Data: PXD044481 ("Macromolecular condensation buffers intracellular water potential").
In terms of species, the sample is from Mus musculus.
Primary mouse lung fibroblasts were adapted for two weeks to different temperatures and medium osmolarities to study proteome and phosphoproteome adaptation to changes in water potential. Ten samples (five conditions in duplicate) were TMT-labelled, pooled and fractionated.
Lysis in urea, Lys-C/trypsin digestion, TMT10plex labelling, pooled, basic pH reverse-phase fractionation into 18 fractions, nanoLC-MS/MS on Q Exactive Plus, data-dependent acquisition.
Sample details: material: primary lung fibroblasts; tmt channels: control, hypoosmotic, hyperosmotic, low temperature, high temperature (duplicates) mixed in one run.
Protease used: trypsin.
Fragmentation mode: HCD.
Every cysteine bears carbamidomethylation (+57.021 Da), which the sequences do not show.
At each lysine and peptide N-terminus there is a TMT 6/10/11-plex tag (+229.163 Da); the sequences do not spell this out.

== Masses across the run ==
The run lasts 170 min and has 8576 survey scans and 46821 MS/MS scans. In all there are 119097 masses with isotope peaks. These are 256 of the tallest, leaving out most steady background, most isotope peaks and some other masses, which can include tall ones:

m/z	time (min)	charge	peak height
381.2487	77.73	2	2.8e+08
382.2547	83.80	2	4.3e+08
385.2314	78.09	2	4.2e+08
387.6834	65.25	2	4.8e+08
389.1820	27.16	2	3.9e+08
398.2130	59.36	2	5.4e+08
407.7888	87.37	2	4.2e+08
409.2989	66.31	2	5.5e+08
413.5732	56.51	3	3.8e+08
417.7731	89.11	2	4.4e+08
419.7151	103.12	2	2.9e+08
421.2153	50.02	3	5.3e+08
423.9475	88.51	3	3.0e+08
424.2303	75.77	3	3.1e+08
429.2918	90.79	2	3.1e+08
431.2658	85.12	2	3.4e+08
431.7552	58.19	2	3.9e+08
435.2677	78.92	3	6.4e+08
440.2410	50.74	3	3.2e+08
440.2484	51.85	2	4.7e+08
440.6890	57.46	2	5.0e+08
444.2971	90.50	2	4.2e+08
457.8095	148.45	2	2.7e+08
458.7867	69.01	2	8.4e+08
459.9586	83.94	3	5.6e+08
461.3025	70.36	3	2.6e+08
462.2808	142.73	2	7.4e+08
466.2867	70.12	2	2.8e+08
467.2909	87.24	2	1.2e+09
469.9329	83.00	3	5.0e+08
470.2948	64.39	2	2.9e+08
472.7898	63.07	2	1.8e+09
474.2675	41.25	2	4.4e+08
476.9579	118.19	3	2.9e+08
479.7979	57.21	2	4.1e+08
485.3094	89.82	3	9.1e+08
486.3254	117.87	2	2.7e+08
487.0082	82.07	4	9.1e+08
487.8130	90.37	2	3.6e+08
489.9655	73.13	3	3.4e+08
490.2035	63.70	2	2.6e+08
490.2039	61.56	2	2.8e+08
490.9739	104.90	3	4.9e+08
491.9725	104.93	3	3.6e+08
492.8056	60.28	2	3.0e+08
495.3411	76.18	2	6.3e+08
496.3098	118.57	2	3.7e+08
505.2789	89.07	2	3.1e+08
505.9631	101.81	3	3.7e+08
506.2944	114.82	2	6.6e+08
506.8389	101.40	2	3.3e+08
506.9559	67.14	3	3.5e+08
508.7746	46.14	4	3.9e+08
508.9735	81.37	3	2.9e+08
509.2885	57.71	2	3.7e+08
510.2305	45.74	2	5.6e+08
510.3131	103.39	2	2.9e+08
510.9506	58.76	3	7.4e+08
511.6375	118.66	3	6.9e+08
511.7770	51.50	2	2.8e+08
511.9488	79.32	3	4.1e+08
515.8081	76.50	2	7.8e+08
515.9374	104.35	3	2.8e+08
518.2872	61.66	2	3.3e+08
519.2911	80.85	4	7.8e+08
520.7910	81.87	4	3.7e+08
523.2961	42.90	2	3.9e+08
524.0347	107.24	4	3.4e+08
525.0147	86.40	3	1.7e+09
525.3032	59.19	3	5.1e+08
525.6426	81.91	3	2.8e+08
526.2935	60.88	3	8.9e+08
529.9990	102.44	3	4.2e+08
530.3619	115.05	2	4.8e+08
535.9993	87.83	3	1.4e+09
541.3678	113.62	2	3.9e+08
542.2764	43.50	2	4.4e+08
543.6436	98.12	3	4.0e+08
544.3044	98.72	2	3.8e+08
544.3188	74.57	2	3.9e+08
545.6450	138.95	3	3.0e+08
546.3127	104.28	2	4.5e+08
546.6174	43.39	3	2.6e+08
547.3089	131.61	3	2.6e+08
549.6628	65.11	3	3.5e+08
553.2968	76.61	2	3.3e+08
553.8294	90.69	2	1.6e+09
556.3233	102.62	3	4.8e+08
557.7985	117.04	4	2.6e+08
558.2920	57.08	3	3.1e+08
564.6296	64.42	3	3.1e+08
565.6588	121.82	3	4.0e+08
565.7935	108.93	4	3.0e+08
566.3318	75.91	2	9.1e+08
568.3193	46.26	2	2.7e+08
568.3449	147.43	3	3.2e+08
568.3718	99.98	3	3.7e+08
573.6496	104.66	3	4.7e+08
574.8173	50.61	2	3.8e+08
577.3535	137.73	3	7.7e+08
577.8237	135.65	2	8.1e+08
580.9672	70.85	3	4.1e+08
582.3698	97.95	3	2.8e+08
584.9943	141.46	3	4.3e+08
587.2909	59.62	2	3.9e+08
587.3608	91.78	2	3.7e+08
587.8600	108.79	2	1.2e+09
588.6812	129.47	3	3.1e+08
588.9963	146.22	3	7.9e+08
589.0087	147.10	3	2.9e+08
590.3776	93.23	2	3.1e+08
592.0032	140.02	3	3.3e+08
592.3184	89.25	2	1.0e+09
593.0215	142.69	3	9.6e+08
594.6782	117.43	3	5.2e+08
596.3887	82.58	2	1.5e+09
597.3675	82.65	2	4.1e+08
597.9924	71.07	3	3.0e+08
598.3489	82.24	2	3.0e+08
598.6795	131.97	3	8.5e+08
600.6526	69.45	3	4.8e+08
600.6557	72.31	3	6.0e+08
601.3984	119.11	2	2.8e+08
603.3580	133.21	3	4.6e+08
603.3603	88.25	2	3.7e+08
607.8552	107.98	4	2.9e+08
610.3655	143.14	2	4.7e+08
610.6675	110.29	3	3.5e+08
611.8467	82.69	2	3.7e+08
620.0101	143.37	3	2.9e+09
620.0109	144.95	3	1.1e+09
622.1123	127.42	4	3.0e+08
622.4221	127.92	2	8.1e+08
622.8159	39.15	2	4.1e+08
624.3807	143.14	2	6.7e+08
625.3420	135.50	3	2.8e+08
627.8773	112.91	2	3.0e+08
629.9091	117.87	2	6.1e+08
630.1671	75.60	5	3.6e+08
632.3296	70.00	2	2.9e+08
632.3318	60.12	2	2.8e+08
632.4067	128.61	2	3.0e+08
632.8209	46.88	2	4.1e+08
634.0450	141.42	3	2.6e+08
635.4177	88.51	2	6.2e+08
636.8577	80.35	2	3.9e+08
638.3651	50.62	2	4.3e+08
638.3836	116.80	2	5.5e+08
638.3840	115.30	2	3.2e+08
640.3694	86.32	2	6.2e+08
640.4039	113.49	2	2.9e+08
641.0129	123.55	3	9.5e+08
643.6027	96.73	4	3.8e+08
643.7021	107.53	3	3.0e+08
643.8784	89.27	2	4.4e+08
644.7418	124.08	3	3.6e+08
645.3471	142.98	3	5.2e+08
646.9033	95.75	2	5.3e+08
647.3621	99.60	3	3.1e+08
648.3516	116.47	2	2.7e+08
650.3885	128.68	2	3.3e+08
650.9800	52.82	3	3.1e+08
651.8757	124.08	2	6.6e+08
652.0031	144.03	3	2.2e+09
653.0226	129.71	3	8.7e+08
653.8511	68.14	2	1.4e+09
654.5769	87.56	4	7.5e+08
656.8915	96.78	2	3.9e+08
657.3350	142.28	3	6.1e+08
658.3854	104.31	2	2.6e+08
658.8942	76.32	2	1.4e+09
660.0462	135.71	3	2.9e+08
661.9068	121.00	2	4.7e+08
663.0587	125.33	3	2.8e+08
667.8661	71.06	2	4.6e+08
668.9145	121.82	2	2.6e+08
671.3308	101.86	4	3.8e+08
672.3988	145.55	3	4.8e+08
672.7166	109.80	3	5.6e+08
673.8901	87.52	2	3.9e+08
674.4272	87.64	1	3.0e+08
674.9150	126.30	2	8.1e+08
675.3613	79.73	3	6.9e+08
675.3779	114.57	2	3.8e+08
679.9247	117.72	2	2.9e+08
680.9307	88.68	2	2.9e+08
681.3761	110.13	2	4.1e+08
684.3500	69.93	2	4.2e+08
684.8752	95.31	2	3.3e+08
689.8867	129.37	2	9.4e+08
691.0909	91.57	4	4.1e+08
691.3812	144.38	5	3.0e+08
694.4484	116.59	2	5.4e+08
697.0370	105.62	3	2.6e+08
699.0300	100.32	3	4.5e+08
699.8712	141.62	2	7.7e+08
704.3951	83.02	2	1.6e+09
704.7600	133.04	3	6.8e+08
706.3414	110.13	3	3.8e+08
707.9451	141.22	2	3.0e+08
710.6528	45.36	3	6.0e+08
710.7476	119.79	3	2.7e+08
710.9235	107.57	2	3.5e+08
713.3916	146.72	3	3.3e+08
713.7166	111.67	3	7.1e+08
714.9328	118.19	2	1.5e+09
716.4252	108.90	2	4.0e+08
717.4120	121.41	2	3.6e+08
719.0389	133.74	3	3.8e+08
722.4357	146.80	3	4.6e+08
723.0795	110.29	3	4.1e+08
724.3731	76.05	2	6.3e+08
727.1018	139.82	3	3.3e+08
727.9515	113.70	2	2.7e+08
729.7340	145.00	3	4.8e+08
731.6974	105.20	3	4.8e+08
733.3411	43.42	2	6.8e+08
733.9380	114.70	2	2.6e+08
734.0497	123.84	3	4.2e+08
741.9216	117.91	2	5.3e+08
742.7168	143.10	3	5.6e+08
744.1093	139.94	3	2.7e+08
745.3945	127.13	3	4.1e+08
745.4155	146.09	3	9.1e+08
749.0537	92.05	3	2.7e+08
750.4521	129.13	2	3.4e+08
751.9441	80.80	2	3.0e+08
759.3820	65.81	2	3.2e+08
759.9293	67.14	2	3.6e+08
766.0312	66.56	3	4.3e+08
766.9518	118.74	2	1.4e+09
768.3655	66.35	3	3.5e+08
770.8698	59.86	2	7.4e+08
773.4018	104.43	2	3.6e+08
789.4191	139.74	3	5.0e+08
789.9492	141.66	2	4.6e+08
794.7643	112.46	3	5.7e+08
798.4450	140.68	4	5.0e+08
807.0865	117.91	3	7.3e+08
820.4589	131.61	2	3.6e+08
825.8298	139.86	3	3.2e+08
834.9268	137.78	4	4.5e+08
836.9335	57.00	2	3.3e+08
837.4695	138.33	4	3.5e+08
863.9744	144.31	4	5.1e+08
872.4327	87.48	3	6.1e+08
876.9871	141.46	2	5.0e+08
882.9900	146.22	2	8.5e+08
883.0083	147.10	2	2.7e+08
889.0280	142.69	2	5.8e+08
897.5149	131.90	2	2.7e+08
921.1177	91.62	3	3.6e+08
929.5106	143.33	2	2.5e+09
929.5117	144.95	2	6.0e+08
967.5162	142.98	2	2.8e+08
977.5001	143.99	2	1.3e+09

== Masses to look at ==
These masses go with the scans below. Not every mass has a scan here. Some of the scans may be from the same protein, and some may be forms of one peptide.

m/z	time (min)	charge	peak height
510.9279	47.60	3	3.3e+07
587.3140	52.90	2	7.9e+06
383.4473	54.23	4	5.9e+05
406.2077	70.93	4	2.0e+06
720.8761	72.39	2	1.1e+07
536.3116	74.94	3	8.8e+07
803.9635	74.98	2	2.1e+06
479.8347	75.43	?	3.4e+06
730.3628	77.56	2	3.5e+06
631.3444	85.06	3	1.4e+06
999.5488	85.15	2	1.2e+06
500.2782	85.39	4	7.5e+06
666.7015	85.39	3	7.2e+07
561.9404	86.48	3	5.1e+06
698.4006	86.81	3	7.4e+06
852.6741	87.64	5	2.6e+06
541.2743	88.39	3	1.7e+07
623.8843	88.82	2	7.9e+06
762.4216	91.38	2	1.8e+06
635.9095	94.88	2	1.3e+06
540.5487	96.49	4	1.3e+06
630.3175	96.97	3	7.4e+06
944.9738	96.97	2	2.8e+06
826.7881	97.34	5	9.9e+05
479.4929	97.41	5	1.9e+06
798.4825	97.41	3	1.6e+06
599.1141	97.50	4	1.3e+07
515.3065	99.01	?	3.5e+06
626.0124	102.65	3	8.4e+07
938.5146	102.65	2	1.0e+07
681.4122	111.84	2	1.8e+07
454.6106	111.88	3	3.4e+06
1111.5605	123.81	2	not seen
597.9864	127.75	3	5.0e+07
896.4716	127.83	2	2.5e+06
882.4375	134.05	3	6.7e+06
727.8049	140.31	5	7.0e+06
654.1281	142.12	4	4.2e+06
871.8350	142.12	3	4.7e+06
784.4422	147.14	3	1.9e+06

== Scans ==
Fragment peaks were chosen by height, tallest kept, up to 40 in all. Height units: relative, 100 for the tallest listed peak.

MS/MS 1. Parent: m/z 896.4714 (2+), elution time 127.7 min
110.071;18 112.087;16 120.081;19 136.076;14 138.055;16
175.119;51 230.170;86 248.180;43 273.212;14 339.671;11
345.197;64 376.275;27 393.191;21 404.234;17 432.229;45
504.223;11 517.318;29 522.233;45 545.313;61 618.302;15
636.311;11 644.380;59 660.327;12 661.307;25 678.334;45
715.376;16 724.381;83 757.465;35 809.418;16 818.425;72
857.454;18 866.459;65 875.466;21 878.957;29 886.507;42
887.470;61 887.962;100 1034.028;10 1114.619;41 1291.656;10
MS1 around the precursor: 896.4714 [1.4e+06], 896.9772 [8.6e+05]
Peak annotations: y1 +R 175.12 | y3 +MS 393.19 | y4 +E 522.23 | y5 +R 678.33 | y12^2 724.38 | b1 +D 345.20 | b2 +S 432.23 | b3 +I 545.31 | b4 +V 644.38 | b5 +L 757.47 | b6 +E 886.51 | b8 +LD 1114.62 | b12^2 809.42 | y4-H2O 504.22 | y5-H2O 660.33 | y5-NH3 661.31 | y12-H2O^2 715.38 | a2 404.23 | a3 517.32 | prec-H2O^2 887.47 | prec-NH3^2 887.96 | imm. R-NH3 112.09 | tag ion 230.17
Possible sequences:
1. DSIVLELDREMSR - 0.90

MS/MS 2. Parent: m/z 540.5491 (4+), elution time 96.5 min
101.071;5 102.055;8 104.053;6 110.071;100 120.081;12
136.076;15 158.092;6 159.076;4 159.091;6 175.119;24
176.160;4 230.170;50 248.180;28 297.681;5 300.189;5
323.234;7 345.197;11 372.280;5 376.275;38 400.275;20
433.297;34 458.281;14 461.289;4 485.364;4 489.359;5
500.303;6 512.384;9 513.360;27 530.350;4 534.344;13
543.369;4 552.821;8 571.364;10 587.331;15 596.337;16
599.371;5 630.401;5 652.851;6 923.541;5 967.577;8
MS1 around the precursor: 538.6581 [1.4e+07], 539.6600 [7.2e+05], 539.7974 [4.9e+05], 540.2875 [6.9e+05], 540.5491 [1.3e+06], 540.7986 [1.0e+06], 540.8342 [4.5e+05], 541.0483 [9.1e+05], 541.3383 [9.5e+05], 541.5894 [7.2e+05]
Peak annotations: y1 +K 376.28 | y2 +G 433.30 | y3 +T 534.34 | b2 +GL 400.28 | b3 +I 513.36 | b8 967.58 | b9^2 +H 552.82 | b10^2 +S 596.34 | b10-H2O^2 587.33 | b11-H2O^2 652.85 | a2 372.28 | a3 485.36 | int. GT 159.08 | imm. Q 101.07 | imm. M 104.05 | imm. H 110.07 | tag ion 230.17
Possible sequences:
1. GLIPAGTQHSMMATTGK - 0.99

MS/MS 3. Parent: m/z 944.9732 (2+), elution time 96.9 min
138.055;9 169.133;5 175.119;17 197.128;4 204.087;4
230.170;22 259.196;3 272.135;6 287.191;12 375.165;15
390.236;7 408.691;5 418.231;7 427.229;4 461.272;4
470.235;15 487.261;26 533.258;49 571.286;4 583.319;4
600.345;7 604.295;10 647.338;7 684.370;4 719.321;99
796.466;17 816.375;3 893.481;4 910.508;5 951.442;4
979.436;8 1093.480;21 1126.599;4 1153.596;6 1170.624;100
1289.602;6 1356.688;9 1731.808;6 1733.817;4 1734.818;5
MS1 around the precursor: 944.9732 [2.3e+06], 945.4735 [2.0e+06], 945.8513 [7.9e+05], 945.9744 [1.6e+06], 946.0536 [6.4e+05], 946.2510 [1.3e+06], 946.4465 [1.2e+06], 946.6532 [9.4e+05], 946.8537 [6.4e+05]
Peak annotations: y1 +R 175.12 | y4 +PTN 487.26 | y5 +L 600.35 | y7 +PV 796.47 | y8 +N 910.51 | y10 +PY 1170.62 | y12 +AD 1356.69 | b1 +G 287.19 | b2 +M 418.23 | b3 +D 533.26 | b4 +A 604.30 | b5 +D 719.32 | b6 +P 816.38 | b7 +Y 979.44 | b8 +N 1093.48 | b10 +PV 1289.60 | y2-NH3 272.14 | y4-NH3 470.24 | y5-NH3 583.32 | y8-NH3 893.48 | y10-NH3 1153.60 | a1 259.20 | a2 390.24 | a7 951.44 | int. PV-CO 169.13 | int. PV 197.13 | int. PYN 375.17 | int. PYNPV 571.29 | int. PYNPVL 684.37 | tag ion 230.17
Possible sequences:
1. GMDADPYNPVLPTNR - 0.99

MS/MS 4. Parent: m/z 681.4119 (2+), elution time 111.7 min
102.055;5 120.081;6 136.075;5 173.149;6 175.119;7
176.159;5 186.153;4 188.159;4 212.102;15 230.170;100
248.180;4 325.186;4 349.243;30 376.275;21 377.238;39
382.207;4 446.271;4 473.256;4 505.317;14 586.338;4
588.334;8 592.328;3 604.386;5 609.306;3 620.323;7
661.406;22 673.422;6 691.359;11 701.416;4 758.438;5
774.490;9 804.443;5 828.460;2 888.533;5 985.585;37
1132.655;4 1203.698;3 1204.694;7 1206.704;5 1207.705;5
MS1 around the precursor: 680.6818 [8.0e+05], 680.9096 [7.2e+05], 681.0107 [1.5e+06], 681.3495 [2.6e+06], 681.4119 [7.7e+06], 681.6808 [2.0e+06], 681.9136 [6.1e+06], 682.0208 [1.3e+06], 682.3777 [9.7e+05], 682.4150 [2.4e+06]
Peak annotations: y1 +K 376.28 | y2 +E 505.32 | y3 +V 604.39 | y4 +G 661.41 | y5 +I 774.49 | y6 +N 888.53 | y7 +P 985.59 | b1 +F 377.24 | b3 +PN 588.33 | b4 +I 701.42 | b5 +G 758.44 | a1 349.24 | a4 673.42 | int. PN 212.10 | int. PNI 325.19 | int. PNIG 382.21 | imm. E 102.06 | imm. F 120.08 | tag ion 230.17
Possible sequences:
1. FPNIGVEK - 0.99

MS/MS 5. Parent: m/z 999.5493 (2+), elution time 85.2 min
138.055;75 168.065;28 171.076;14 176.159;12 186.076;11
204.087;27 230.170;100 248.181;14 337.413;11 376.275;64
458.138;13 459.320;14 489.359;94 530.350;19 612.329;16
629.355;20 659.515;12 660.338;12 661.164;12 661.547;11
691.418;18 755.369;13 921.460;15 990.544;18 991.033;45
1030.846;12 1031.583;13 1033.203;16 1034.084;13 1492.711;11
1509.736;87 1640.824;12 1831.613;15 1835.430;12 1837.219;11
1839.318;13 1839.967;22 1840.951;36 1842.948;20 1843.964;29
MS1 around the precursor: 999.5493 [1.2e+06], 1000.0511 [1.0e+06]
Peak annotations: y1 +K 376.28 | y2 +I 489.36 | y4 +SD 691.42 | b3 +QRD 629.36 | b5 +YE 921.46 | b11 1509.74 | b11^2 755.37 | b3-NH3 612.33 | b11-NH3 1492.71 | prec-H2O^2 990.54 | prec-NH3^2 991.03 | tag ion 230.17
Possible sequences:
1. QRDYETATLSDIK - 0.90

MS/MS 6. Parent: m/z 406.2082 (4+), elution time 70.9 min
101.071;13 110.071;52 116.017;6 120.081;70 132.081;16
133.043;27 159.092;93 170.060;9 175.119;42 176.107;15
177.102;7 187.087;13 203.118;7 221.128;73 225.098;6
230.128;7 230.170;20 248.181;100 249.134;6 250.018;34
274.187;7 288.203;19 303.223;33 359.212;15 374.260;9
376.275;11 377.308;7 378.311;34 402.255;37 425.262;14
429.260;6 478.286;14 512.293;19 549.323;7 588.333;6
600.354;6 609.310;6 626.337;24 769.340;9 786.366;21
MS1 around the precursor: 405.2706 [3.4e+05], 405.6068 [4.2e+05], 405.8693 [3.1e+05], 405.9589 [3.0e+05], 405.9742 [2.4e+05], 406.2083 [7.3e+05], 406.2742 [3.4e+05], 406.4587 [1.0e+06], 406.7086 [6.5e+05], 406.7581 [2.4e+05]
Peak annotations: y1 +R 175.12 | y2 +L 288.20 | y3 +H 425.26 | y4 +S 512.29 | y5 +N 626.34 | y6 +C 786.37 | b2 +TF 478.29 | y5-NH3 609.31 | y6-NH3 769.34 | a1 303.22 | int. SH 225.10 | imm. H 110.07 | imm. F 120.08 | imm. C(cam) 133.04 | imm. W 159.09 | tag ion 230.17
Possible sequences:
1. TFTAWCNSHLR - 0.99

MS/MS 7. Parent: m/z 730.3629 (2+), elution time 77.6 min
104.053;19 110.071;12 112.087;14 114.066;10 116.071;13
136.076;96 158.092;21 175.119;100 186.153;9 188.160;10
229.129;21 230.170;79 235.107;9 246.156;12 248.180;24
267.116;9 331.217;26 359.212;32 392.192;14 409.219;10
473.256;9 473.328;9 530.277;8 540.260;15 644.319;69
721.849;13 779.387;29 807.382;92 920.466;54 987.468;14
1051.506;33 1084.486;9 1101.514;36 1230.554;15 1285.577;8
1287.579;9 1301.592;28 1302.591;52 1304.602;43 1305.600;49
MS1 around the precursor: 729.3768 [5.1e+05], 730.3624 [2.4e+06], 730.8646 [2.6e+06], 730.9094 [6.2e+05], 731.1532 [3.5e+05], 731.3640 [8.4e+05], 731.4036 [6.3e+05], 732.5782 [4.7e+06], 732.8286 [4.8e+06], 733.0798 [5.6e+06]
Peak annotations: y1 +R 175.12 | y2 +A 246.16 | y3 +Y 409.22 | y4 +M 540.26 | y8 987.47 | y9 +N 1101.51 | b1 +E 359.21 | b2 +N 473.26 | b3 +G 530.28 | b4 +N 644.32 | b5 +Y 807.38 | b6 +I 920.47 | b7 +M 1051.51 | y1-NH3 158.09 | y2-NH3 229.13 | y3-NH3 392.19 | y9-NH3 1084.49 | a1 331.22 | a5 779.39 | prec-NH3^2 721.85 | int. YA 235.11 | imm. M 104.05 | imm. R-NH3 112.09 | imm. Y 136.08 | tag ion 230.17
Possible sequences:
1. ENGNYIMYAR - 0.99

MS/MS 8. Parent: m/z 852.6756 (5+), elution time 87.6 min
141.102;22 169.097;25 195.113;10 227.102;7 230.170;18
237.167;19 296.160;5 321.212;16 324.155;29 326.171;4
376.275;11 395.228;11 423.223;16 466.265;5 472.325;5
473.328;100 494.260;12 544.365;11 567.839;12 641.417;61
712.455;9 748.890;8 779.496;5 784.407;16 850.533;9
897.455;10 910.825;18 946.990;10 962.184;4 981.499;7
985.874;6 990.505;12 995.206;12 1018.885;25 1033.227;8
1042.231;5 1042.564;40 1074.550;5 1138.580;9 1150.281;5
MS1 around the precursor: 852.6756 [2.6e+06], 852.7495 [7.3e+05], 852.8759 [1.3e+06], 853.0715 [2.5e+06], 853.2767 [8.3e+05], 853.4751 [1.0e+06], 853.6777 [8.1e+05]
Peak annotations: y1 +K 376.28 | y2 +P 473.33 | y2^2 237.17 | y3 +A 544.37 | y4 +P 641.42 | y4^2 321.21 | y5 +A 712.46 | y9^2 567.84 | b8^2 748.89 | b9^2 +A 784.41 | b11^2 +PE 897.46 | b12^2 +V 946.99 | b13^2 +S 990.51 | b15^2 +PA 1074.55 | b16^2 +Q 1138.58 | b18^3 +PK 910.83 | b20^3 +PG 962.18 | b21^3 +V 995.21 | b22^3 +A 1018.89 | b23^3 +A 1042.56 | b26^3 +PPE 1150.28 | b13-H2O^2 981.50 | int. AP-CO 141.10 | int. AP 169.10 | int. PP 195.11 | int. PE 227.10 | int. PPE 324.16 | int. PEV 326.17 | int. PPEV 423.22 | int. PPEVA 494.26 | int. PKPGVA 779.50 | tag ion 230.17
Possible sequences:
1. QEQHEEEKAPEVSPAQPKPGVAAPPEVAPAPK - 0.99

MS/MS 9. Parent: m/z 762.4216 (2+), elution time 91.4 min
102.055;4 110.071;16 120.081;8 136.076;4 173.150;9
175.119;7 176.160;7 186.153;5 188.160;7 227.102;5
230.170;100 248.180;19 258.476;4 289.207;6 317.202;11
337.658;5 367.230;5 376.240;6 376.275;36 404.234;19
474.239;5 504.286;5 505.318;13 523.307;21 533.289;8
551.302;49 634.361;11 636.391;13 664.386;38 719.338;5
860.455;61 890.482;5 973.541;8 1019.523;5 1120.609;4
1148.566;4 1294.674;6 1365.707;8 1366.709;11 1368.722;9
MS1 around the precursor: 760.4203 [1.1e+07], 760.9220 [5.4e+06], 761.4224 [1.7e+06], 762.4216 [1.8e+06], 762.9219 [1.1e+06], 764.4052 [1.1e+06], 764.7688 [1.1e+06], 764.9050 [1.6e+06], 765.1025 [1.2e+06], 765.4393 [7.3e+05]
Peak annotations: y1 +K 376.28 | y2 +E 505.32 | y3 +E 634.36 | y5 +PE 860.46 | y6 +L 973.54 | y7 +F 1120.61 | b1 +S 317.20 | b2 +S 404.23 | b3 +F 551.30 | b4 +L 664.39 | b6 +PE 890.48 | b7 +E 1019.52 | b8 +E 1148.57 | b3-H2O 533.29 | a1 289.21 | a2 376.24 | a3 523.31 | a4 636.39 | int. PE 227.10 | imm. E 102.06 | imm. F 120.08 | tag ion 230.17
Possible sequences:
1. SSFLPEEEK - 0.99

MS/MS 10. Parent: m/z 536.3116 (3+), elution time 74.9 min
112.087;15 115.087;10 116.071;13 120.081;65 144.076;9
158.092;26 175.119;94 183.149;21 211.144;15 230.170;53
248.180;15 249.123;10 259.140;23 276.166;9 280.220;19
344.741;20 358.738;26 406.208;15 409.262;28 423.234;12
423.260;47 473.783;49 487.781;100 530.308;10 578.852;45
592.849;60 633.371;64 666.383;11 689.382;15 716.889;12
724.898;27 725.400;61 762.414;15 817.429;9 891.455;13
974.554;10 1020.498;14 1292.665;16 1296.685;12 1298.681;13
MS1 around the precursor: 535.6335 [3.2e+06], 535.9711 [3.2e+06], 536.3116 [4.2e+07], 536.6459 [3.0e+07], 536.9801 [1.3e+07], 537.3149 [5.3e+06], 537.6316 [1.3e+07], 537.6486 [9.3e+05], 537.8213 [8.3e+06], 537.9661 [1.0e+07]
Peak annotations: y1 +R 175.12 | y2 +T 276.17 | y3 +F 423.23 | y5 +PI 633.37 | y6 +E 762.41 | y7 +E 891.46 | y8 +E 1020.50 | b2^2 +KE 358.74 | b3^2 +E 423.26 | b4 +E 974.55 | b4^2 487.78 | b6^2 +PI 592.85 | b7^2 +F 666.38 | y1-NH3 158.09 | y2-NH3 259.14 | y3-NH3 406.21 | prec-H2O^3 530.31 | int. PI-CO 183.15 | int. PI 211.14 | int. FT 249.12 | imm. R-NH3 112.09 | imm. F 120.08 | tag ion 230.17
Possible sequences:
1. KEEEPIFTR - 0.99

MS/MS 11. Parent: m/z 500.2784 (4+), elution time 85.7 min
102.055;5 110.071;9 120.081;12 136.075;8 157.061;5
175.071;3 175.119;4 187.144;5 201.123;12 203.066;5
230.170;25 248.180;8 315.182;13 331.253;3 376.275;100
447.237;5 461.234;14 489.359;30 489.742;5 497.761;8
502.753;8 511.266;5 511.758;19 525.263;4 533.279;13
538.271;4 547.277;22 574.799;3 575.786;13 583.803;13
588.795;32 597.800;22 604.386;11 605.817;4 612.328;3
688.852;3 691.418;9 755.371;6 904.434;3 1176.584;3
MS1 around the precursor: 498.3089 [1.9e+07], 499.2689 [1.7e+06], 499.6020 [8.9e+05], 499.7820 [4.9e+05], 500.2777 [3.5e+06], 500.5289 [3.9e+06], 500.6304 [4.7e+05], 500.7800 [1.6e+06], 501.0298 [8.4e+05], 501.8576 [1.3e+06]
Same neutral mass as scan 5, at another charge. Recurring here: scan 5's b11^2, y1, y2 and y4.
Peak annotations: y1 +K 376.28 | y2 +I 489.36 | y3 +D 604.39 | y4 +S 691.42 | b3^2 +QRD 315.18 | b5^2 +YE 461.23 | b6^2 +T 511.76 | b7^2 +A 547.28 | b8^2 +T 597.80 | b11^2 +LSD 755.37 | b3-NH3 612.33 | b5-NH3 904.43 | b6-H2O^2 502.75 | b7-H2O^2 538.27 | b8-H2O 1176.58 | b8-H2O^2 588.80 | b10-H2O^2 688.85 | int. SD-CO 175.07 | int. LS 201.12 | int. SD 203.07 | imm. E 102.06 | imm. Y 136.08 | tag ion 230.17
Possible sequences:
1. QRDYETATLSDIK - 0.99

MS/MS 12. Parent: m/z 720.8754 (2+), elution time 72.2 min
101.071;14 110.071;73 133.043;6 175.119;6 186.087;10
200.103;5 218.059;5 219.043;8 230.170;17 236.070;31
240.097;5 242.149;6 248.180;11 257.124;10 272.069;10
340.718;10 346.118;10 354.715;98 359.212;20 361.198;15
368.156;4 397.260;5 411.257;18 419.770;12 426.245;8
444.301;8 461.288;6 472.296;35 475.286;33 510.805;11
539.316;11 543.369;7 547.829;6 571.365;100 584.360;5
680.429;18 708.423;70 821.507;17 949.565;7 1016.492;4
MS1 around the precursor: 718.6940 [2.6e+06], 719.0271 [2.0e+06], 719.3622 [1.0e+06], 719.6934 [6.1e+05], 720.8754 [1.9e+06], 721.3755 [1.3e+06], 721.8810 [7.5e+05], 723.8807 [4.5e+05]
Peak annotations: y2 +CG 236.07 | b1 +E 359.21 | b2 +I 472.30 | b3 +V 571.37 | b4 +H 708.42 | b5 +I 821.51 | b5^2 411.26 | b6 +Q 949.57 | b6^2 475.29 | b7^2 +A 510.81 | b8^2 +G 539.32 | y2-H2O 218.06 | y3-H2O 346.12 | a2 444.30 | a3 543.37 | a4 680.43 | int. GQ 186.09 | int. QA 200.10 | int. IQ 242.15 | int. QAG 257.12 | imm. Q 101.07 | imm. H 110.07 | imm. C(cam) 133.04 | tag ion 230.17
Possible sequences:
1. EIVHIQAGQCG - 0.50
2. EIVHLQAGQCG - 0.50

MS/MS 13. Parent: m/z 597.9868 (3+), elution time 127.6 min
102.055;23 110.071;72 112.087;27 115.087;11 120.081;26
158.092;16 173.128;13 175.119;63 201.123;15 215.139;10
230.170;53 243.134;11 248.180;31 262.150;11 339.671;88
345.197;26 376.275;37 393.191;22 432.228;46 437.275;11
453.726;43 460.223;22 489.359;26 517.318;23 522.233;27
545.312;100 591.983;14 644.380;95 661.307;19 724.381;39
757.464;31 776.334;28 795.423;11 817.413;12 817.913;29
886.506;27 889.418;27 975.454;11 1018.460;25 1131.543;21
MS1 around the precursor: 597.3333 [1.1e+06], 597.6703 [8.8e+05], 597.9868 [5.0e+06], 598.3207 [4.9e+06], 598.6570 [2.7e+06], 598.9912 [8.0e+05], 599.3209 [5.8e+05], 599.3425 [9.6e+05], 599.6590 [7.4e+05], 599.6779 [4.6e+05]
The same neutral mass as scan 1, in a different charge state and at about the same time. The peaks in common include scan 1's b3, b4, b5, b6, y1, y3, y4 and y12^2.
Peak annotations: y1 +R 175.12 | y2 +S 262.15 | y3 +M 393.19 | y4 +E 522.23 | y5^2 +R 339.67 | y7^2 +LD 453.73 | y12^2 724.38 | b1 +D 345.20 | b2 +S 432.23 | b3 +I 545.31 | b4 +V 644.38 | b5 +L 757.46 | b6 +E 886.51 | y1-NH3 158.09 | y5-NH3 661.31 | y6-NH3 776.33 | y7-NH3 889.42 | y8-NH3 1018.46 | y9-NH3 1131.54 | a3 517.32 | prec-H2O^3 591.98 | int. SI-CO 173.13 | int. SI 201.12 | int. LE-CO 215.14 | int. LE 243.13 | imm. E 102.06 | imm. R-NH3 112.09 | tag ion 230.17
Possible sequences:
1. DSIVLELDREMSR - 0.99

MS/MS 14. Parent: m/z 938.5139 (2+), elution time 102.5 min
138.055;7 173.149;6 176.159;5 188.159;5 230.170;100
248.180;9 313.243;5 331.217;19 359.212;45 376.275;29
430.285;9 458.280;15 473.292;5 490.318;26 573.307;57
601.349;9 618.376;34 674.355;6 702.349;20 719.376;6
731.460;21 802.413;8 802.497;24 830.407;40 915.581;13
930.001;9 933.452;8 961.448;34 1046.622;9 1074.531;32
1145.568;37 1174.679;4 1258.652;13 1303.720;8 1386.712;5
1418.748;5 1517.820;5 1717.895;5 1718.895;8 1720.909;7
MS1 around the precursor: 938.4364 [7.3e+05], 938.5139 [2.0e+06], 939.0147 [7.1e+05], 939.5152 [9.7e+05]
Peak annotations: y1 +K 376.28 | y2 +N 490.32 | y3 +Q 618.38 | y4 +I 731.46 | y5 +A 802.50 | y6 +L 915.58 | y7 +M 1046.62 | y8 +Q 1174.68 | y9 +E 1303.72 | y10 +D 1418.75 | y11 +V 1517.82 | b1 +E 359.21 | b2 +V 458.28 | b3 +D 573.31 | b4 +E 702.35 | b5 +Q 830.41 | b6 +M 961.45 | b7 +L 1074.53 | b8 +A 1145.57 | b9 +I 1258.65 | b10 +Q 1386.71 | y2-NH3 473.29 | y3-NH3 601.35 | a1 331.22 | a2 430.29 | a4 674.36 | a5 802.41 | a6 933.45 | prec-NH3^2 930.00 | tag ion 230.17
Possible sequences:
1. EVDEQMLAIQNK - 0.99

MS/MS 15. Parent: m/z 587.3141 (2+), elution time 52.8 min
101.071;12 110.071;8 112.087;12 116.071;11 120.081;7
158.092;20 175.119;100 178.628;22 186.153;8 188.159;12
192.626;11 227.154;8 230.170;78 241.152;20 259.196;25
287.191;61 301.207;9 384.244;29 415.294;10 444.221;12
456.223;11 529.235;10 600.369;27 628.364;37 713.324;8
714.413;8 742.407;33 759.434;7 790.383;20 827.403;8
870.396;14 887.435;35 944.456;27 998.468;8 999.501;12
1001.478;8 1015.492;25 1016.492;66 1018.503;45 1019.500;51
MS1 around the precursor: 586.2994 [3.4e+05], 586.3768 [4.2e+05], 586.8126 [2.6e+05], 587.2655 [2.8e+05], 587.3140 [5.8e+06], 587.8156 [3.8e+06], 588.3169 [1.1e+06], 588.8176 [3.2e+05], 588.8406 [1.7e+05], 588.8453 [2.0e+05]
Peak annotations: y1 +R 175.12 | y6 790.38 | y7 +P 887.44 | y7^2 444.22 | b1 +G 287.19 | b2 +P 384.24 | b4 +PF 628.36 | b5 +N 742.41 | b7 +QE 999.50 | y1-NH3 158.09 | y4-NH3 529.24 | a1 259.20 | a4 600.37 | a5 714.41 | int. PPFN 456.22 | int. PPFNQE 713.32 | imm. Q 101.07 | imm. R-NH3 112.09 | imm. F 120.08 | tag ion 230.17
Possible sequences:
1. GPPFNQER - 0.99

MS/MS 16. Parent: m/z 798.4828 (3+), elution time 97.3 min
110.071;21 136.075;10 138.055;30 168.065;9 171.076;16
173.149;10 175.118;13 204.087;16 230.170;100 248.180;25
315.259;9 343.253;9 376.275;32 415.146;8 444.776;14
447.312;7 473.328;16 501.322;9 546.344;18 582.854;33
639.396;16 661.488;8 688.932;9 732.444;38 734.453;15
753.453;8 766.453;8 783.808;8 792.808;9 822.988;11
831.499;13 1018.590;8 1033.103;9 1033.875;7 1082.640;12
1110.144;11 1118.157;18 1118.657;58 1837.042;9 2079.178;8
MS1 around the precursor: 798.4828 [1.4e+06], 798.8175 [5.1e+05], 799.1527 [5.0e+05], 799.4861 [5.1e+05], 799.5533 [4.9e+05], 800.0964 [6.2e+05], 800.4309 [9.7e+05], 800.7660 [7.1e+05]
Peak annotations: y1 +K 376.28 | y2 +A 447.31 | y5 +PST 732.44 | y6^2 +R 444.78 | b1 +L 343.25 | b5^2 501.32 | b6^2 +Y 582.85 | b7^2 +I 639.40 | b8^2 +V 688.93 | b9^2 +E 753.45 | b10^2 +R 831.50 | b10-NH3^2 822.99 | a1 315.26 | prec-NH3^3 792.81 | imm. Y 136.08 | tag ion 230.17
Possible sequences:
1. LKETAYIVERPSTAK - 0.99

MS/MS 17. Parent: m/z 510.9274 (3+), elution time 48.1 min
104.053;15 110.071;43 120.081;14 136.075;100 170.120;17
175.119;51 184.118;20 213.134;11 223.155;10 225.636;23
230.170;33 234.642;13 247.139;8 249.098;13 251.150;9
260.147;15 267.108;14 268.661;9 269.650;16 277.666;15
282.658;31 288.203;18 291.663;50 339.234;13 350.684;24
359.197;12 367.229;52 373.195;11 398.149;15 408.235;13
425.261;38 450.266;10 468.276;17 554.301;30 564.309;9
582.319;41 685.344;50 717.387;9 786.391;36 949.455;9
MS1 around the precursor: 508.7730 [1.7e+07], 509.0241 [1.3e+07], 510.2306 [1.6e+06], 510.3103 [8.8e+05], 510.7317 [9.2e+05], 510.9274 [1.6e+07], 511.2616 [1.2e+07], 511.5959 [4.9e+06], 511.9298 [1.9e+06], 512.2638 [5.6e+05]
Peak annotations: y1 +R 175.12 | y2 +I 288.20 | y3 +H 425.26 | y3^2 213.13 | y4 +E 554.30 | y5 +M 685.34 | y6 +T 786.39 | y7 +Y 949.46 | b1 +H 367.23 | b1^2 184.12 | b2 +T 468.28 | b2^2 234.64 | b3 +N 582.32 | b3^2 291.66 | b4^2 +Y 373.20 | y3-NH3 408.24 | b2-H2O 450.27 | b2-H2O^2 225.64 | b3-H2O 564.31 | b3-H2O^2 282.66 | a1 339.23 | int. HI-CO 223.16 | int. EH-H2O 249.10 | int. HI 251.15 | int. EH 267.11 | int. MEH 398.15 | imm. M 104.05 | imm. H 110.07 | imm. Y 136.08 | tag ion 230.17
Possible sequences:
1. HTNYTMEHIR - 0.50
2. HTNYTMEHLR - 0.50

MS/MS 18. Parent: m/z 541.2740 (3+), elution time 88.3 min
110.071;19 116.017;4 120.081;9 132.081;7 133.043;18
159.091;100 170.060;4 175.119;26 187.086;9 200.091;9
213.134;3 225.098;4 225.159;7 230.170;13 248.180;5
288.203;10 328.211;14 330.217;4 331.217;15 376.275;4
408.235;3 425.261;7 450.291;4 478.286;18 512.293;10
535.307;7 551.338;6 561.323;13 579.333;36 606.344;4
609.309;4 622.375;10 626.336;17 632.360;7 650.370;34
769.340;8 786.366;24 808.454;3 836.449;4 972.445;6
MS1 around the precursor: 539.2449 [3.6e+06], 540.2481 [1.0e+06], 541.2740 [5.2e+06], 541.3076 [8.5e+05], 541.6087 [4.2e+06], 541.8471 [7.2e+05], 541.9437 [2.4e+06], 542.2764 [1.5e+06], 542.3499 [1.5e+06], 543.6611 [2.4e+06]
The same neutral mass as scan 6, at another charge, but 17 min later. Recurring here: scan 6's b2, y1, y2, y3, y4, y5 and y6.
Peak annotations: y1 +R 175.12 | y2 +L 288.20 | y3 +H 425.26 | y3^2 213.13 | y4 +S 512.29 | y5 +N 626.34 | y6 +C 786.37 | y7 +W 972.45 | b1 +T 331.22 | b2 +F 478.29 | b3 +T 579.33 | b4 +A 650.37 | b5 +W 836.45 | y3-NH3 408.24 | y5-NH3 609.31 | y6-NH3 769.34 | b3-H2O 561.32 | b4-H2O 632.36 | a2 450.29 | a3 551.34 | a4 622.38 | a5 808.45 | int. SH 225.10 | imm. H 110.07 | imm. F 120.08 | imm. C(cam) 133.04 | imm. W 159.09 | tag ion 230.17
Possible sequences:
1. TFTAWCNSHLR - 0.99

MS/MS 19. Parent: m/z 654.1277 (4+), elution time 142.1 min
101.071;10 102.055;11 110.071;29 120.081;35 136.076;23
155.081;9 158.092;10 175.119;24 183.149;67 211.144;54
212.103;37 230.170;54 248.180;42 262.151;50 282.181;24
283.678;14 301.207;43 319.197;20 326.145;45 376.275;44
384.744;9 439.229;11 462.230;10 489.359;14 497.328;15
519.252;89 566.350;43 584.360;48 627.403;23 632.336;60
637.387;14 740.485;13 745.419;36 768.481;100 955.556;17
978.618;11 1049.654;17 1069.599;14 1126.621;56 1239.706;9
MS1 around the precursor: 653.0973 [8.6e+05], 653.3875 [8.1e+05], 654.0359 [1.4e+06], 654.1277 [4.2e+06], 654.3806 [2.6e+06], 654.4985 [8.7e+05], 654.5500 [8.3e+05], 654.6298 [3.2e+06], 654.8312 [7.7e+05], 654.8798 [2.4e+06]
Peak annotations: y1 +R 175.12 | y2 +S 262.15 | y4 +AE 462.23 | y5 +G 519.25 | y6 +L 632.34 | y7 +I 745.42 | y9 +PI 955.56 | y11 +GG 1069.60 | y12 +G 1126.62 | y13 +L 1239.71 | b1 +A 301.21 | b3 +PV 497.33 | b4 +S 584.36 | b6 +AL 768.48 | b8 +PL 978.62 | b9 +A 1049.65 | y1-NH3 158.09 | b4-H2O 566.35 | b5-H2O 637.39 | a6 740.49 | int. GP 155.08 | int. LP-CO 183.15 | int. LP 211.14 | int. PN 212.10 | int. ALP 282.18 | int. PNN 326.15 | int. PNNL 439.23 | imm. E 102.06 | tag ion 230.17
Possible sequences:
1. APVSALPLAPNNLGGGPIILGAESR - 0.99

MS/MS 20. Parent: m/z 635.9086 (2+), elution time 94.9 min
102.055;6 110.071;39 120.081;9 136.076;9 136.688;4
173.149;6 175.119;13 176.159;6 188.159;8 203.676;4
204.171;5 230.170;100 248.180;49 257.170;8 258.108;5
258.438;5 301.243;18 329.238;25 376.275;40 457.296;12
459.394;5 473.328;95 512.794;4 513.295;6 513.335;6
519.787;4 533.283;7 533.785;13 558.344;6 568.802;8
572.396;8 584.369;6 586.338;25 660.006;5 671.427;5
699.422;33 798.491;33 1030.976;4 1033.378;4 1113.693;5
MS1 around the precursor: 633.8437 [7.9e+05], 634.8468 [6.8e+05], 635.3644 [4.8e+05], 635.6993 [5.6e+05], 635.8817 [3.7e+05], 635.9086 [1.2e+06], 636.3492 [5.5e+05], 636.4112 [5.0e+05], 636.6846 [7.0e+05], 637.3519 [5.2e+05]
Peak annotations: y1 +K 376.28 | y2 +P 473.33 | y3 +V 572.40 | b1 +V 329.24 | b2 +Q 457.30 | b3 +Q(+0.98) 586.34 | b4 +L 699.42 | b5 +V 798.49 | a1 301.24 | a3 558.34 | a4 671.43 | int. QQ(+0.98) 258.11 | tag ion 230.17
Possible sequences:
1. VQQ(+0.98)LVPK - 0.95

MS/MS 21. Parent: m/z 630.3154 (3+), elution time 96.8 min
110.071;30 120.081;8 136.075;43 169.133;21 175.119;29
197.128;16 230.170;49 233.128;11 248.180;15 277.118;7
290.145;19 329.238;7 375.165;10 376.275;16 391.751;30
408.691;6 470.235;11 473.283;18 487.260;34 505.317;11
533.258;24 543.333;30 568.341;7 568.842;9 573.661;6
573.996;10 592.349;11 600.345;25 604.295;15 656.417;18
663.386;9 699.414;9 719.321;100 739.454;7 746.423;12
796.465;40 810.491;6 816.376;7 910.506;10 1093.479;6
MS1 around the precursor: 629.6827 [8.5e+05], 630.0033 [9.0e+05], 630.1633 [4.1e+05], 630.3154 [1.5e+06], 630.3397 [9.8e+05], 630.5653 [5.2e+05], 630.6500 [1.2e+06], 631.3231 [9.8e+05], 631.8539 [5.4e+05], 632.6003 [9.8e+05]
Same neutral mass as scan 3, at another charge and at about the same time. Recurring here: scan 3's b5, b6, b8, y1, y4, y5, y7 and y8.
Peak annotations: y1 +R 175.12 | y4 +PTN 487.26 | y5 +L 600.35 | y6 +V 699.41 | y7 +P 796.47 | y8 +N 910.51 | b3 +GMD 533.26 | b4 +A 604.30 | b5 +D 719.32 | b6 +P 816.38 | b8 +YN 1093.48 | y4-NH3 470.24 | int. PV-CO 169.13 | int. PV 197.13 | int. PYN 375.17 | imm. Y 136.08 | tag ion 230.17
Possible sequences:
1. GMDADPYNPVLPTNR - 0.90

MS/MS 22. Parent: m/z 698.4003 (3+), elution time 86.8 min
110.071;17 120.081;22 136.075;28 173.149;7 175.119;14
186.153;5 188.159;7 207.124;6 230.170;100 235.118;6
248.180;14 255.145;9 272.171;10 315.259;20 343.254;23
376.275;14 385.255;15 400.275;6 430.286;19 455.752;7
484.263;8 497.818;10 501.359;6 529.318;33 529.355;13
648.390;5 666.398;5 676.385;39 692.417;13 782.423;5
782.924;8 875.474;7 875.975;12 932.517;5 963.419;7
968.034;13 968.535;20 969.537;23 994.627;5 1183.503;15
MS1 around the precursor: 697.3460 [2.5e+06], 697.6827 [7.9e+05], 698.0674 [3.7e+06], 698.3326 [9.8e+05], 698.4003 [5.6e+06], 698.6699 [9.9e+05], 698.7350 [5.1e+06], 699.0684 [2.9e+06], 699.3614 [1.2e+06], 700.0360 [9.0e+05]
Peak annotations: y1 +K 376.28 | y5 994.63 | y5^2 497.82 | y9^2 782.42 | y11^2 +SV 875.47 | b1 +I 343.25 | b2 +S 430.29 | b3 +V 529.36 | b4 +Y 692.42 | a1 315.26 | a3 501.36 | imm. Y 136.08 | tag ion 230.17 | y9^2 13C 782.92 | y11^2 13C 875.98
Possible sequences:
1. ISVYYNESSSKK with an M+1 precursor - 0.99

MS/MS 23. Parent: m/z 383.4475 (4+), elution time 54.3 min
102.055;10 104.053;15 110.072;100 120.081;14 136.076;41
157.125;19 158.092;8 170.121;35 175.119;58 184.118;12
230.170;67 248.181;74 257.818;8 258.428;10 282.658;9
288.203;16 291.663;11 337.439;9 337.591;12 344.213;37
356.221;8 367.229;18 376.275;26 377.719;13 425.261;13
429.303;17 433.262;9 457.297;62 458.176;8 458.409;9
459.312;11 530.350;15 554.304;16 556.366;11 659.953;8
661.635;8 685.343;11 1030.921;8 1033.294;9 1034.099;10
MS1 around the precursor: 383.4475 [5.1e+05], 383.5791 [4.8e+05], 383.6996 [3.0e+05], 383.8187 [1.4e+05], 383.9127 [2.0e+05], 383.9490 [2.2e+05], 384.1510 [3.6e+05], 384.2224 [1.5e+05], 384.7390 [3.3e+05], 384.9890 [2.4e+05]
Peak annotations: y1 +R 175.12 | y2 +I 288.20 | y3 +H 425.26 | y4 +E 554.30 | y5 +M 685.34 | b1 +H 367.23 | b1^2 184.12 | b3^2 +TN 291.66 | y1-NH3 158.09 | b3-H2O^2 282.66 | imm. E 102.06 | imm. M 104.05 | imm. H 110.07 | imm. Y 136.08 | tag ion 230.17
Possible sequences:
1. HTNYTMEHIR - 0.50
2. HTNYTMEHLR - 0.50

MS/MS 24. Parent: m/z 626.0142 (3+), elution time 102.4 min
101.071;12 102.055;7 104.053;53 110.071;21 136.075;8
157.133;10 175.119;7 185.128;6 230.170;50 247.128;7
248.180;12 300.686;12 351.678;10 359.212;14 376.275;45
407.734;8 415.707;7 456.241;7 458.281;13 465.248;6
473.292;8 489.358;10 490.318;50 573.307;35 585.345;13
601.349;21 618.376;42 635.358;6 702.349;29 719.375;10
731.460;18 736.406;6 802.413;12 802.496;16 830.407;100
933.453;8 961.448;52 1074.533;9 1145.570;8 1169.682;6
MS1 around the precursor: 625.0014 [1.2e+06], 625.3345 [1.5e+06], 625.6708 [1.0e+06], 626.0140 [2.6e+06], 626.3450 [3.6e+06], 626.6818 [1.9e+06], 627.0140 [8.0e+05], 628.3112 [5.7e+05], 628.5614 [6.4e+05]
The same neutral mass as scan 14, at another charge and at about the same time. Recurring here: that scan's b6, b7, b8, y1, y2, y3, y4 and y5.
Peak annotations: y1 +K 376.28 | y2 +N 490.32 | y3 +Q 618.38 | y4 +I 731.46 | y5 +A 802.50 | b1 +E 359.21 | b2 +V 458.28 | b3 +D 573.31 | b4 +E 702.35 | b5 +Q 830.41 | b6 +M 961.45 | b7 +L 1074.53 | b8 +A 1145.57 | y2-NH3 473.29 | y3-NH3 601.35 | a5 802.41 | a6 933.45 | int. LA-CO 157.13 | int. LA 185.13 | imm. Q 101.07 | imm. E 102.06 | imm. M 104.05 | tag ion 230.17
Possible sequences:
1. EVDEQMLAIQNK - 0.99

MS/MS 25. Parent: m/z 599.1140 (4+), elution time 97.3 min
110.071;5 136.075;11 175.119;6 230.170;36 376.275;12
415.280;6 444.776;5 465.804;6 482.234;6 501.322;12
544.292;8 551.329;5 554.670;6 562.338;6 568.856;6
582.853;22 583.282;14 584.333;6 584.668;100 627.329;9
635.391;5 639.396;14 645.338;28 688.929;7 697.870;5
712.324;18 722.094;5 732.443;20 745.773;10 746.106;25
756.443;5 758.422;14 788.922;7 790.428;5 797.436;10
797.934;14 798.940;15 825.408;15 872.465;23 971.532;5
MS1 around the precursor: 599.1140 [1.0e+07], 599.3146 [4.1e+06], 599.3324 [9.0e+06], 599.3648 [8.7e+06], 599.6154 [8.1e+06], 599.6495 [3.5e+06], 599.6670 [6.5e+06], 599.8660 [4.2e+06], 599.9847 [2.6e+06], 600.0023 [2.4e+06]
The same neutral mass as scan 16, at another charge and at about the same time. Shared peaks include scan 16's b5^2, b6^2, b7^2, b8^2, y1, y5 and y6^2.
Peak annotations: y1 +K 376.28 | y4 +STA 635.39 | y5 +P 732.44 | y6^2 +R 444.78 | b3^2 +LKE 415.28 | b4^2 +T 465.80 | b5^2 +A 501.32 | b6^2 +Y 582.85 | b7^2 +I 639.40 | b8^2 +V 688.93 | b10^3 +ER 554.67 | imm. Y 136.08 | tag ion 230.17
Possible sequences:
1. LKETAYIVERPSTAK - 0.99
Likely interfering peptide: QGETLNVLETGYSR [z=3] - y1 175.12 | y4 482.23 | b3 544.29 | y5 583.28 | b4 645.34 | y6 712.32 | b5 758.42 | y7 825.41 | b6 872.47 | b7 971.53

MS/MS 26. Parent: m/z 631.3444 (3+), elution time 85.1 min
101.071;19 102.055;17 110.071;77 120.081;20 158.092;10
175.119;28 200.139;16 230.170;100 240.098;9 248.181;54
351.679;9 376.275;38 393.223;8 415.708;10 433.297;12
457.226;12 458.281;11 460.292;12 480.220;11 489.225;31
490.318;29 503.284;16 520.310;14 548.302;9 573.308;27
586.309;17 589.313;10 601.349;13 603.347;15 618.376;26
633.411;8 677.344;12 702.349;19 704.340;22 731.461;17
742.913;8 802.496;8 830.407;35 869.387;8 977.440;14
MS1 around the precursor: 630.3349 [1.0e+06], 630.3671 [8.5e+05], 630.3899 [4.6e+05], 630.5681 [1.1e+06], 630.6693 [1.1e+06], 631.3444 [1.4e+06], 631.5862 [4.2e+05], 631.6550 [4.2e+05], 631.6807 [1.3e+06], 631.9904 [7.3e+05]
Against scan 24, the neutral mass is about 15.99 Da heavier. Recurring here: that scan's b3, b4, b5, y1, y2, y3, y4 and y5. Shifted by that mass: scan 24's b6 to 977.44.
Peak annotations: y1 +K 376.28 | y2 +N 490.32 | y3 +Q 618.38 | y4 +I 731.46 | y5 +A 802.50 | b2 +EV 458.28 | b3 +D 573.31 | b4 +E 702.35 | b5 +Q 830.41 | b6 +M(+15.99) 977.44 | y3-NH3 601.35 | imm. Q 101.07 | imm. E 102.06 | tag ion 230.17
Possible sequences:
1. EVDEQM(+15.99)LAIQNK - 0.99

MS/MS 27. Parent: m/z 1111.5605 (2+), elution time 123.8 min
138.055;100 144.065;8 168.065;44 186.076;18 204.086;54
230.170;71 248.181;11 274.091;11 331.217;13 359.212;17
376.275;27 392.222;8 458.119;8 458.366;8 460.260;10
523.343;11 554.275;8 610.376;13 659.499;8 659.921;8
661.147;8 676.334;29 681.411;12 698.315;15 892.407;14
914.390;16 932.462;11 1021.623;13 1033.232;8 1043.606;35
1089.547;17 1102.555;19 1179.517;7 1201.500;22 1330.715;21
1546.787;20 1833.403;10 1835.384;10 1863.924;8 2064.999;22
Peak annotations: y1 +K 376.28 | y2 +F 523.34 | y3 +S 610.38 | y4 +A 681.41 | y7 +QVI 1021.62 | y10 +TAD(+21.98) 1330.72 | y12 +TD 1546.79 | y15 +TTD 1863.92 | y15^2 932.46 | b1 +E 359.21 | b2 +T 460.26 | b4 +TD 676.33 | b6 +TD 892.41 | b9 +TAD(+21.98) 1201.50 | a1 331.22 | prec-H2O^2 1102.56 | tag ion 230.17
Possible sequences:
1. ETTDTDTADQVIASFK plus a sodium ion in place of a proton (+21.982 Da), site not determined - 0.90

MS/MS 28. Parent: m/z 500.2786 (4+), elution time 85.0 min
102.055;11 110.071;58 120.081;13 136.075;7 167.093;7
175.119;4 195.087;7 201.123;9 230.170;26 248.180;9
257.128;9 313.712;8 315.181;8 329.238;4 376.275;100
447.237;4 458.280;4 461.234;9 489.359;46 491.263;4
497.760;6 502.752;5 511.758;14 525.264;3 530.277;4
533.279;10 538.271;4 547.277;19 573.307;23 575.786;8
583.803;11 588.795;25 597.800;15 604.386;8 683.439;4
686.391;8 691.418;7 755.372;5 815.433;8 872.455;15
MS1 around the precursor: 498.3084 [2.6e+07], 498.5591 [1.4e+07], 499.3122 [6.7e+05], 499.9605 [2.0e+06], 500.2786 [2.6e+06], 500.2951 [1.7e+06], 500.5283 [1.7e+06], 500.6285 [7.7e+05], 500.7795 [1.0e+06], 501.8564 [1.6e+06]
The same precursor as scan 11. Shared peaks include scan 11's b6^2, b7^2, b8^2, b11^2, y1, y2, y3 and y4.
Peak annotations: y1 +K 376.28 | y2 +I 489.36 | y3 +D 604.39 | y4 +S 691.42 | b3^2 +QRD 315.18 | b5^2 +YE 461.23 | b6^2 +T 511.76 | b7^2 +A 547.28 | b8^2 +T 597.80 | b11^2 +LSD 755.37 | b6-H2O^2 502.75 | b7-H2O^2 538.27 | b8-H2O^2 588.80 | int. LS 201.12 | imm. E 102.06 | imm. Y 136.08 | tag ion 230.17
Possible sequences:
1. QRDYETATLSDIK - 0.99

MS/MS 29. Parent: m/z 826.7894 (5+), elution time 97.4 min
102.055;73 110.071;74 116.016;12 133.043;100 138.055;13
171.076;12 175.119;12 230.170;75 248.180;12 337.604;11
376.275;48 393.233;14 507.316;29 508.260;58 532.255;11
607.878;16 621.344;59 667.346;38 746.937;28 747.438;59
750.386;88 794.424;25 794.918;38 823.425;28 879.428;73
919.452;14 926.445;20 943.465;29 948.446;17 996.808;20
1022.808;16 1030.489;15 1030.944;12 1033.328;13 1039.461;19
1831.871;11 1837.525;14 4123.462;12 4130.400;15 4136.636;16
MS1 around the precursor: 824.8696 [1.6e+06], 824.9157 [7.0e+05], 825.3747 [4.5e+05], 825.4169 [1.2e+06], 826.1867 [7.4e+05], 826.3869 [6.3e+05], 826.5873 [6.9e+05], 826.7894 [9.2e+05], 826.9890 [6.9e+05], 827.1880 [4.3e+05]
Peak annotations: y1 +K 376.28 | y2 +M 507.32 | y3 +C 667.35 | y5 +VC 926.45 | y6^2 +H 532.26 | y17^3 919.45 | b1 +Y 393.23 | b2 +D 508.26 | b3 +L 621.34 | b4 +E 750.39 | b5 +E 879.43 | b6 +C 1039.46 | imm. E 102.06 | imm. H 110.07 | imm. C(cam) 133.04 | tag ion 230.17
Possible sequences:
1. YDLEECTCASSDGKDDKELCHVCCMK with an M+3 precursor - 0.90

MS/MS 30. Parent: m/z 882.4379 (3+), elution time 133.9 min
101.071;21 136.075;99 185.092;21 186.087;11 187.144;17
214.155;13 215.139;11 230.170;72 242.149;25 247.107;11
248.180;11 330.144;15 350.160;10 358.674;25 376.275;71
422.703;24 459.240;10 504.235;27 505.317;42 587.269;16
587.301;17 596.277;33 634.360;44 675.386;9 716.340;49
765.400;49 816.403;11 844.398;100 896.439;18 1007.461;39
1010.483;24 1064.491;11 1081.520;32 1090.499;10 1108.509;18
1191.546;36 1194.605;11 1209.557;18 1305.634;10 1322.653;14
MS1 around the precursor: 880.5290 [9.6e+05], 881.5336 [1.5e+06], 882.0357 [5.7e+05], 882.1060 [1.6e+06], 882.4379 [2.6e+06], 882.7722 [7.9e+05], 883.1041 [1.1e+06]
Peak annotations: y1 +K 376.28 | y2 +E 505.32 | y3 +E 634.36 | y4 +M 765.40 | y5 +M 896.44 | y6 +N 1010.48 | y7 +A 1081.52 | y8 +I 1194.61 | b2 +DN 459.24 | b3 +Q 587.30 | b4 +E 716.34 | b5 +Q 844.40 | b6 +Y 1007.46 | b7 +T 1108.51 | b8 +T 1209.56 | y7-NH3 1064.49 | b7-H2O 1090.50 | b8-H2O 1191.55 | a5 816.40 | prec^2 1322.65 | int. AN 186.09 | int. TI-CO 187.14 | int. IQ-CO 214.16 | int. TI 215.14 | int. IQ 242.15 | imm. Q 101.07 | imm. Y 136.08 | tag ion 230.17
Possible sequences:
1. DNQEQYTTIQIANMMEEK with an M+1 precursor - 0.99

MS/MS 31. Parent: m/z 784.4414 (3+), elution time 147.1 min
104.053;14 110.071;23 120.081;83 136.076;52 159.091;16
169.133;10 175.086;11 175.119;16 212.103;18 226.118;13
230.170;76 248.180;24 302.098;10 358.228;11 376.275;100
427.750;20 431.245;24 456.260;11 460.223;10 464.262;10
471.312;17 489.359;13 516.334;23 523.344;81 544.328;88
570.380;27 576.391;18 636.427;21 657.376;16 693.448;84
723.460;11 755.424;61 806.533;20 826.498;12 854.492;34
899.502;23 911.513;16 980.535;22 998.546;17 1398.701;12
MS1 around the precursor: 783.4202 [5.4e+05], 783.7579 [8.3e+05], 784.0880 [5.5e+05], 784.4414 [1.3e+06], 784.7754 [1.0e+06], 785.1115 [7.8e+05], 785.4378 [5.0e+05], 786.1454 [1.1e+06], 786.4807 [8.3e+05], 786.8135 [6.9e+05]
Peak annotations: y1 +K 376.28 | y2 +F 523.34 | y3 +L 636.43 | y4 +G 693.45 | y5 +L 806.53 | b2 +SN 431.25 | b3 +L 544.33 | b5 +PN 755.42 | b6 +V 854.49 | b7 +G 911.51 | b8 +S 998.55 | b12 1398.70 | b8-H2O 980.54 | a3 516.33 | a6 826.50 | int. PN 212.10 | int. DAD 302.10 | imm. F 120.08 | tag ion 230.17
Possible sequences:
1. SNLPNVGSVDADFLGLFK - 0.99

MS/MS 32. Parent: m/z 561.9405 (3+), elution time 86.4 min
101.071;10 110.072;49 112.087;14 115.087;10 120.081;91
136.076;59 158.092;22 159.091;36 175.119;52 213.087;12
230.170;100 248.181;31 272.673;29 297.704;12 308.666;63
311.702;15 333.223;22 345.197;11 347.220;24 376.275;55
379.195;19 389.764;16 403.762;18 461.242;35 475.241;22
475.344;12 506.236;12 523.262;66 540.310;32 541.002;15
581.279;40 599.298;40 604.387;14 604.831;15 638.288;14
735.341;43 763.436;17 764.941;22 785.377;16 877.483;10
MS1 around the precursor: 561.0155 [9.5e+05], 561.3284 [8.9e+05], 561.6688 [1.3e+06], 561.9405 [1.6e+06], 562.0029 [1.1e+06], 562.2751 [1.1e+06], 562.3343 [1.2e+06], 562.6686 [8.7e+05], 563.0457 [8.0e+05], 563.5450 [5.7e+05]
Peak annotations: y1 +R 175.12 | y4 +QGY 523.26 | y5 +D 638.29 | y6 +P 735.34 | b1 +D 345.20 | b3^2 +RD 308.67 | b5^2 +WF 475.24 | b7^2 +PD 581.28 | y1-NH3 158.09 | y4-NH3 506.24 | b3-NH3 599.30 | b4-NH3 785.38 | int. PD 213.09 | imm. Q 101.07 | imm. R-NH3 112.09 | imm. F 120.08 | imm. Y 136.08 | imm. W 159.09 | tag ion 230.17
Possible sequences:
1. DRDWFPDQGYR - 0.99

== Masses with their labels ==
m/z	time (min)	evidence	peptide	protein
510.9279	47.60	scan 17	HTNYTMEHIR (I or L uncertain)	Actn4 (or a close relative)
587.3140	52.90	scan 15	GPPFNQER	Prrc2c
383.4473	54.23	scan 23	HTNYTMEHIR (I or L uncertain)	Actn4 (or a close relative)
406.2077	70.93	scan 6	TFTAWCNSHLR	Actn4 (or a close relative)
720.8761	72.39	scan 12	EIVHIQAGQCG (I or L uncertain)	Tubb6 (or a close relative)
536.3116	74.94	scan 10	KEEEPIFTR	Prrc2c
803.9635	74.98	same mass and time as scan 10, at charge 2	KEEEPIFTR	Prrc2c
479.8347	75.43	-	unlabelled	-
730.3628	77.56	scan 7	ENGNYIMYAR	Adam10
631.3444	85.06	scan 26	EVDEQM(+15.99)LAIQNK	Tubb6
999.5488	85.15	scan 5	QRDYETATLSDIK	Actn4
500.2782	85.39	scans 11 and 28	QRDYETATLSDIK	Actn4
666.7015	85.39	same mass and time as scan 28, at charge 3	QRDYETATLSDIK	Actn4
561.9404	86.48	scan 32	DRDWFPDQGYR	Prrc2c
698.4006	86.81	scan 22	ISVYYNESSSKK with an M+1 precursor	Tubb6
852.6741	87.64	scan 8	QEQHEEEKAPEVSPAQPKPGVAAPPEVAPAPK	Prrc2c
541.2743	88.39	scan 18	TFTAWCNSHLR	Actn4 (or a close relative)
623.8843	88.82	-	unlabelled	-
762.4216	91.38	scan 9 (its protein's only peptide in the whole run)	SSFLPEEEK	Ada (rests on one peptide)
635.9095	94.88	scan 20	VQQ(+0.98)LVPK	Actn4
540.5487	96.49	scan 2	GLIPAGTQHSMMATTGK	Prrc2c
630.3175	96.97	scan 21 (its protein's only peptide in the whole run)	GMDADPYNPVLPTNR	Rpap3 (rests on one peptide)
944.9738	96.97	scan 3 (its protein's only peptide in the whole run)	GMDADPYNPVLPTNR	Rpap3 (rests on one peptide)
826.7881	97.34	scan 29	YDLEECTCASSDGKDDKELCHVCCMK with an M+3 precursor	Adam10
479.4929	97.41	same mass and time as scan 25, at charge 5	LKETAYIVERPSTAK	Bclaf1
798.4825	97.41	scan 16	LKETAYIVERPSTAK	Bclaf1
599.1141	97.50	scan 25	LKETAYIVERPSTAK	Bclaf1
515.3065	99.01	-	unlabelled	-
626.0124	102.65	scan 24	EVDEQMLAIQNK	Tubb6
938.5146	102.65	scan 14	EVDEQMLAIQNK	Tubb6
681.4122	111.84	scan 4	FPNIGVEK	Adam10
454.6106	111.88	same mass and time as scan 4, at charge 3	FPNIGVEK	Adam10
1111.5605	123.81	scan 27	ETTDTDTADQVIASFK with a sodium ion in place of a proton (+21.982 Da); the site is not settled	Actn4
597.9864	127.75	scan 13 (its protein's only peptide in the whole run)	DSIVLELDREMSR	Cope (rests on one peptide)
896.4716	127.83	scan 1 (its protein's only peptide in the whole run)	DSIVLELDREMSR	Cope (rests on one peptide)
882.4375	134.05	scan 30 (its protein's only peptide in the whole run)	DNQEQYTTIQIANMMEEK with an M+1 precursor	Ifi204 (or a close relative) (rests on one peptide)
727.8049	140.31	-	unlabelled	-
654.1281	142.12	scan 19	APVSALPLAPNNLGGGPIILGAESR	Stx5
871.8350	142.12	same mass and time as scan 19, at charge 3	APVSALPLAPNNLGGGPIILGAESR	Stx5
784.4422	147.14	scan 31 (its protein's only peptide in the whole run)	SNLPNVGSVDADFLGLFK	Crybg1 (rests on one peptide)

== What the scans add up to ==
- Scans 2, 8, 10, 15 and 32: 5 peptides of Protein PRRC2C (Prrc2c, Q3TLH4). These scans cover residues 90-121, 394-401, 599-607, 1149-1159 and 2590-2606 of its 2846 residues.
- Scans 4, 7 and 29: 3 peptides of Disintegrin and metalloproteinase domain-containing protein 10 (Adam10, O35598). These scans cover residues 293-300, 412-421 and 576-601 of its 749 residues.
- Scans 5, 6, 11, 17, 18, 20, 23, 27 and 28: 5 peptides of Alpha-actinin-4 (Actn4, P57780). These scans cover residues 56-66, 439-451, 627-633, 725-734 and 839-854 of its 912 residues. 2 of the peptides could also come from a close relative.
- Scans 12, 14, 22, 24 and 26: 3 peptides of Tubulin beta-6 chain (Tubb6, Q922F4). These scans cover residues 3-13, 47-58 and 325-336 of its 447 residues. 1 of the peptides could also come from a close relative.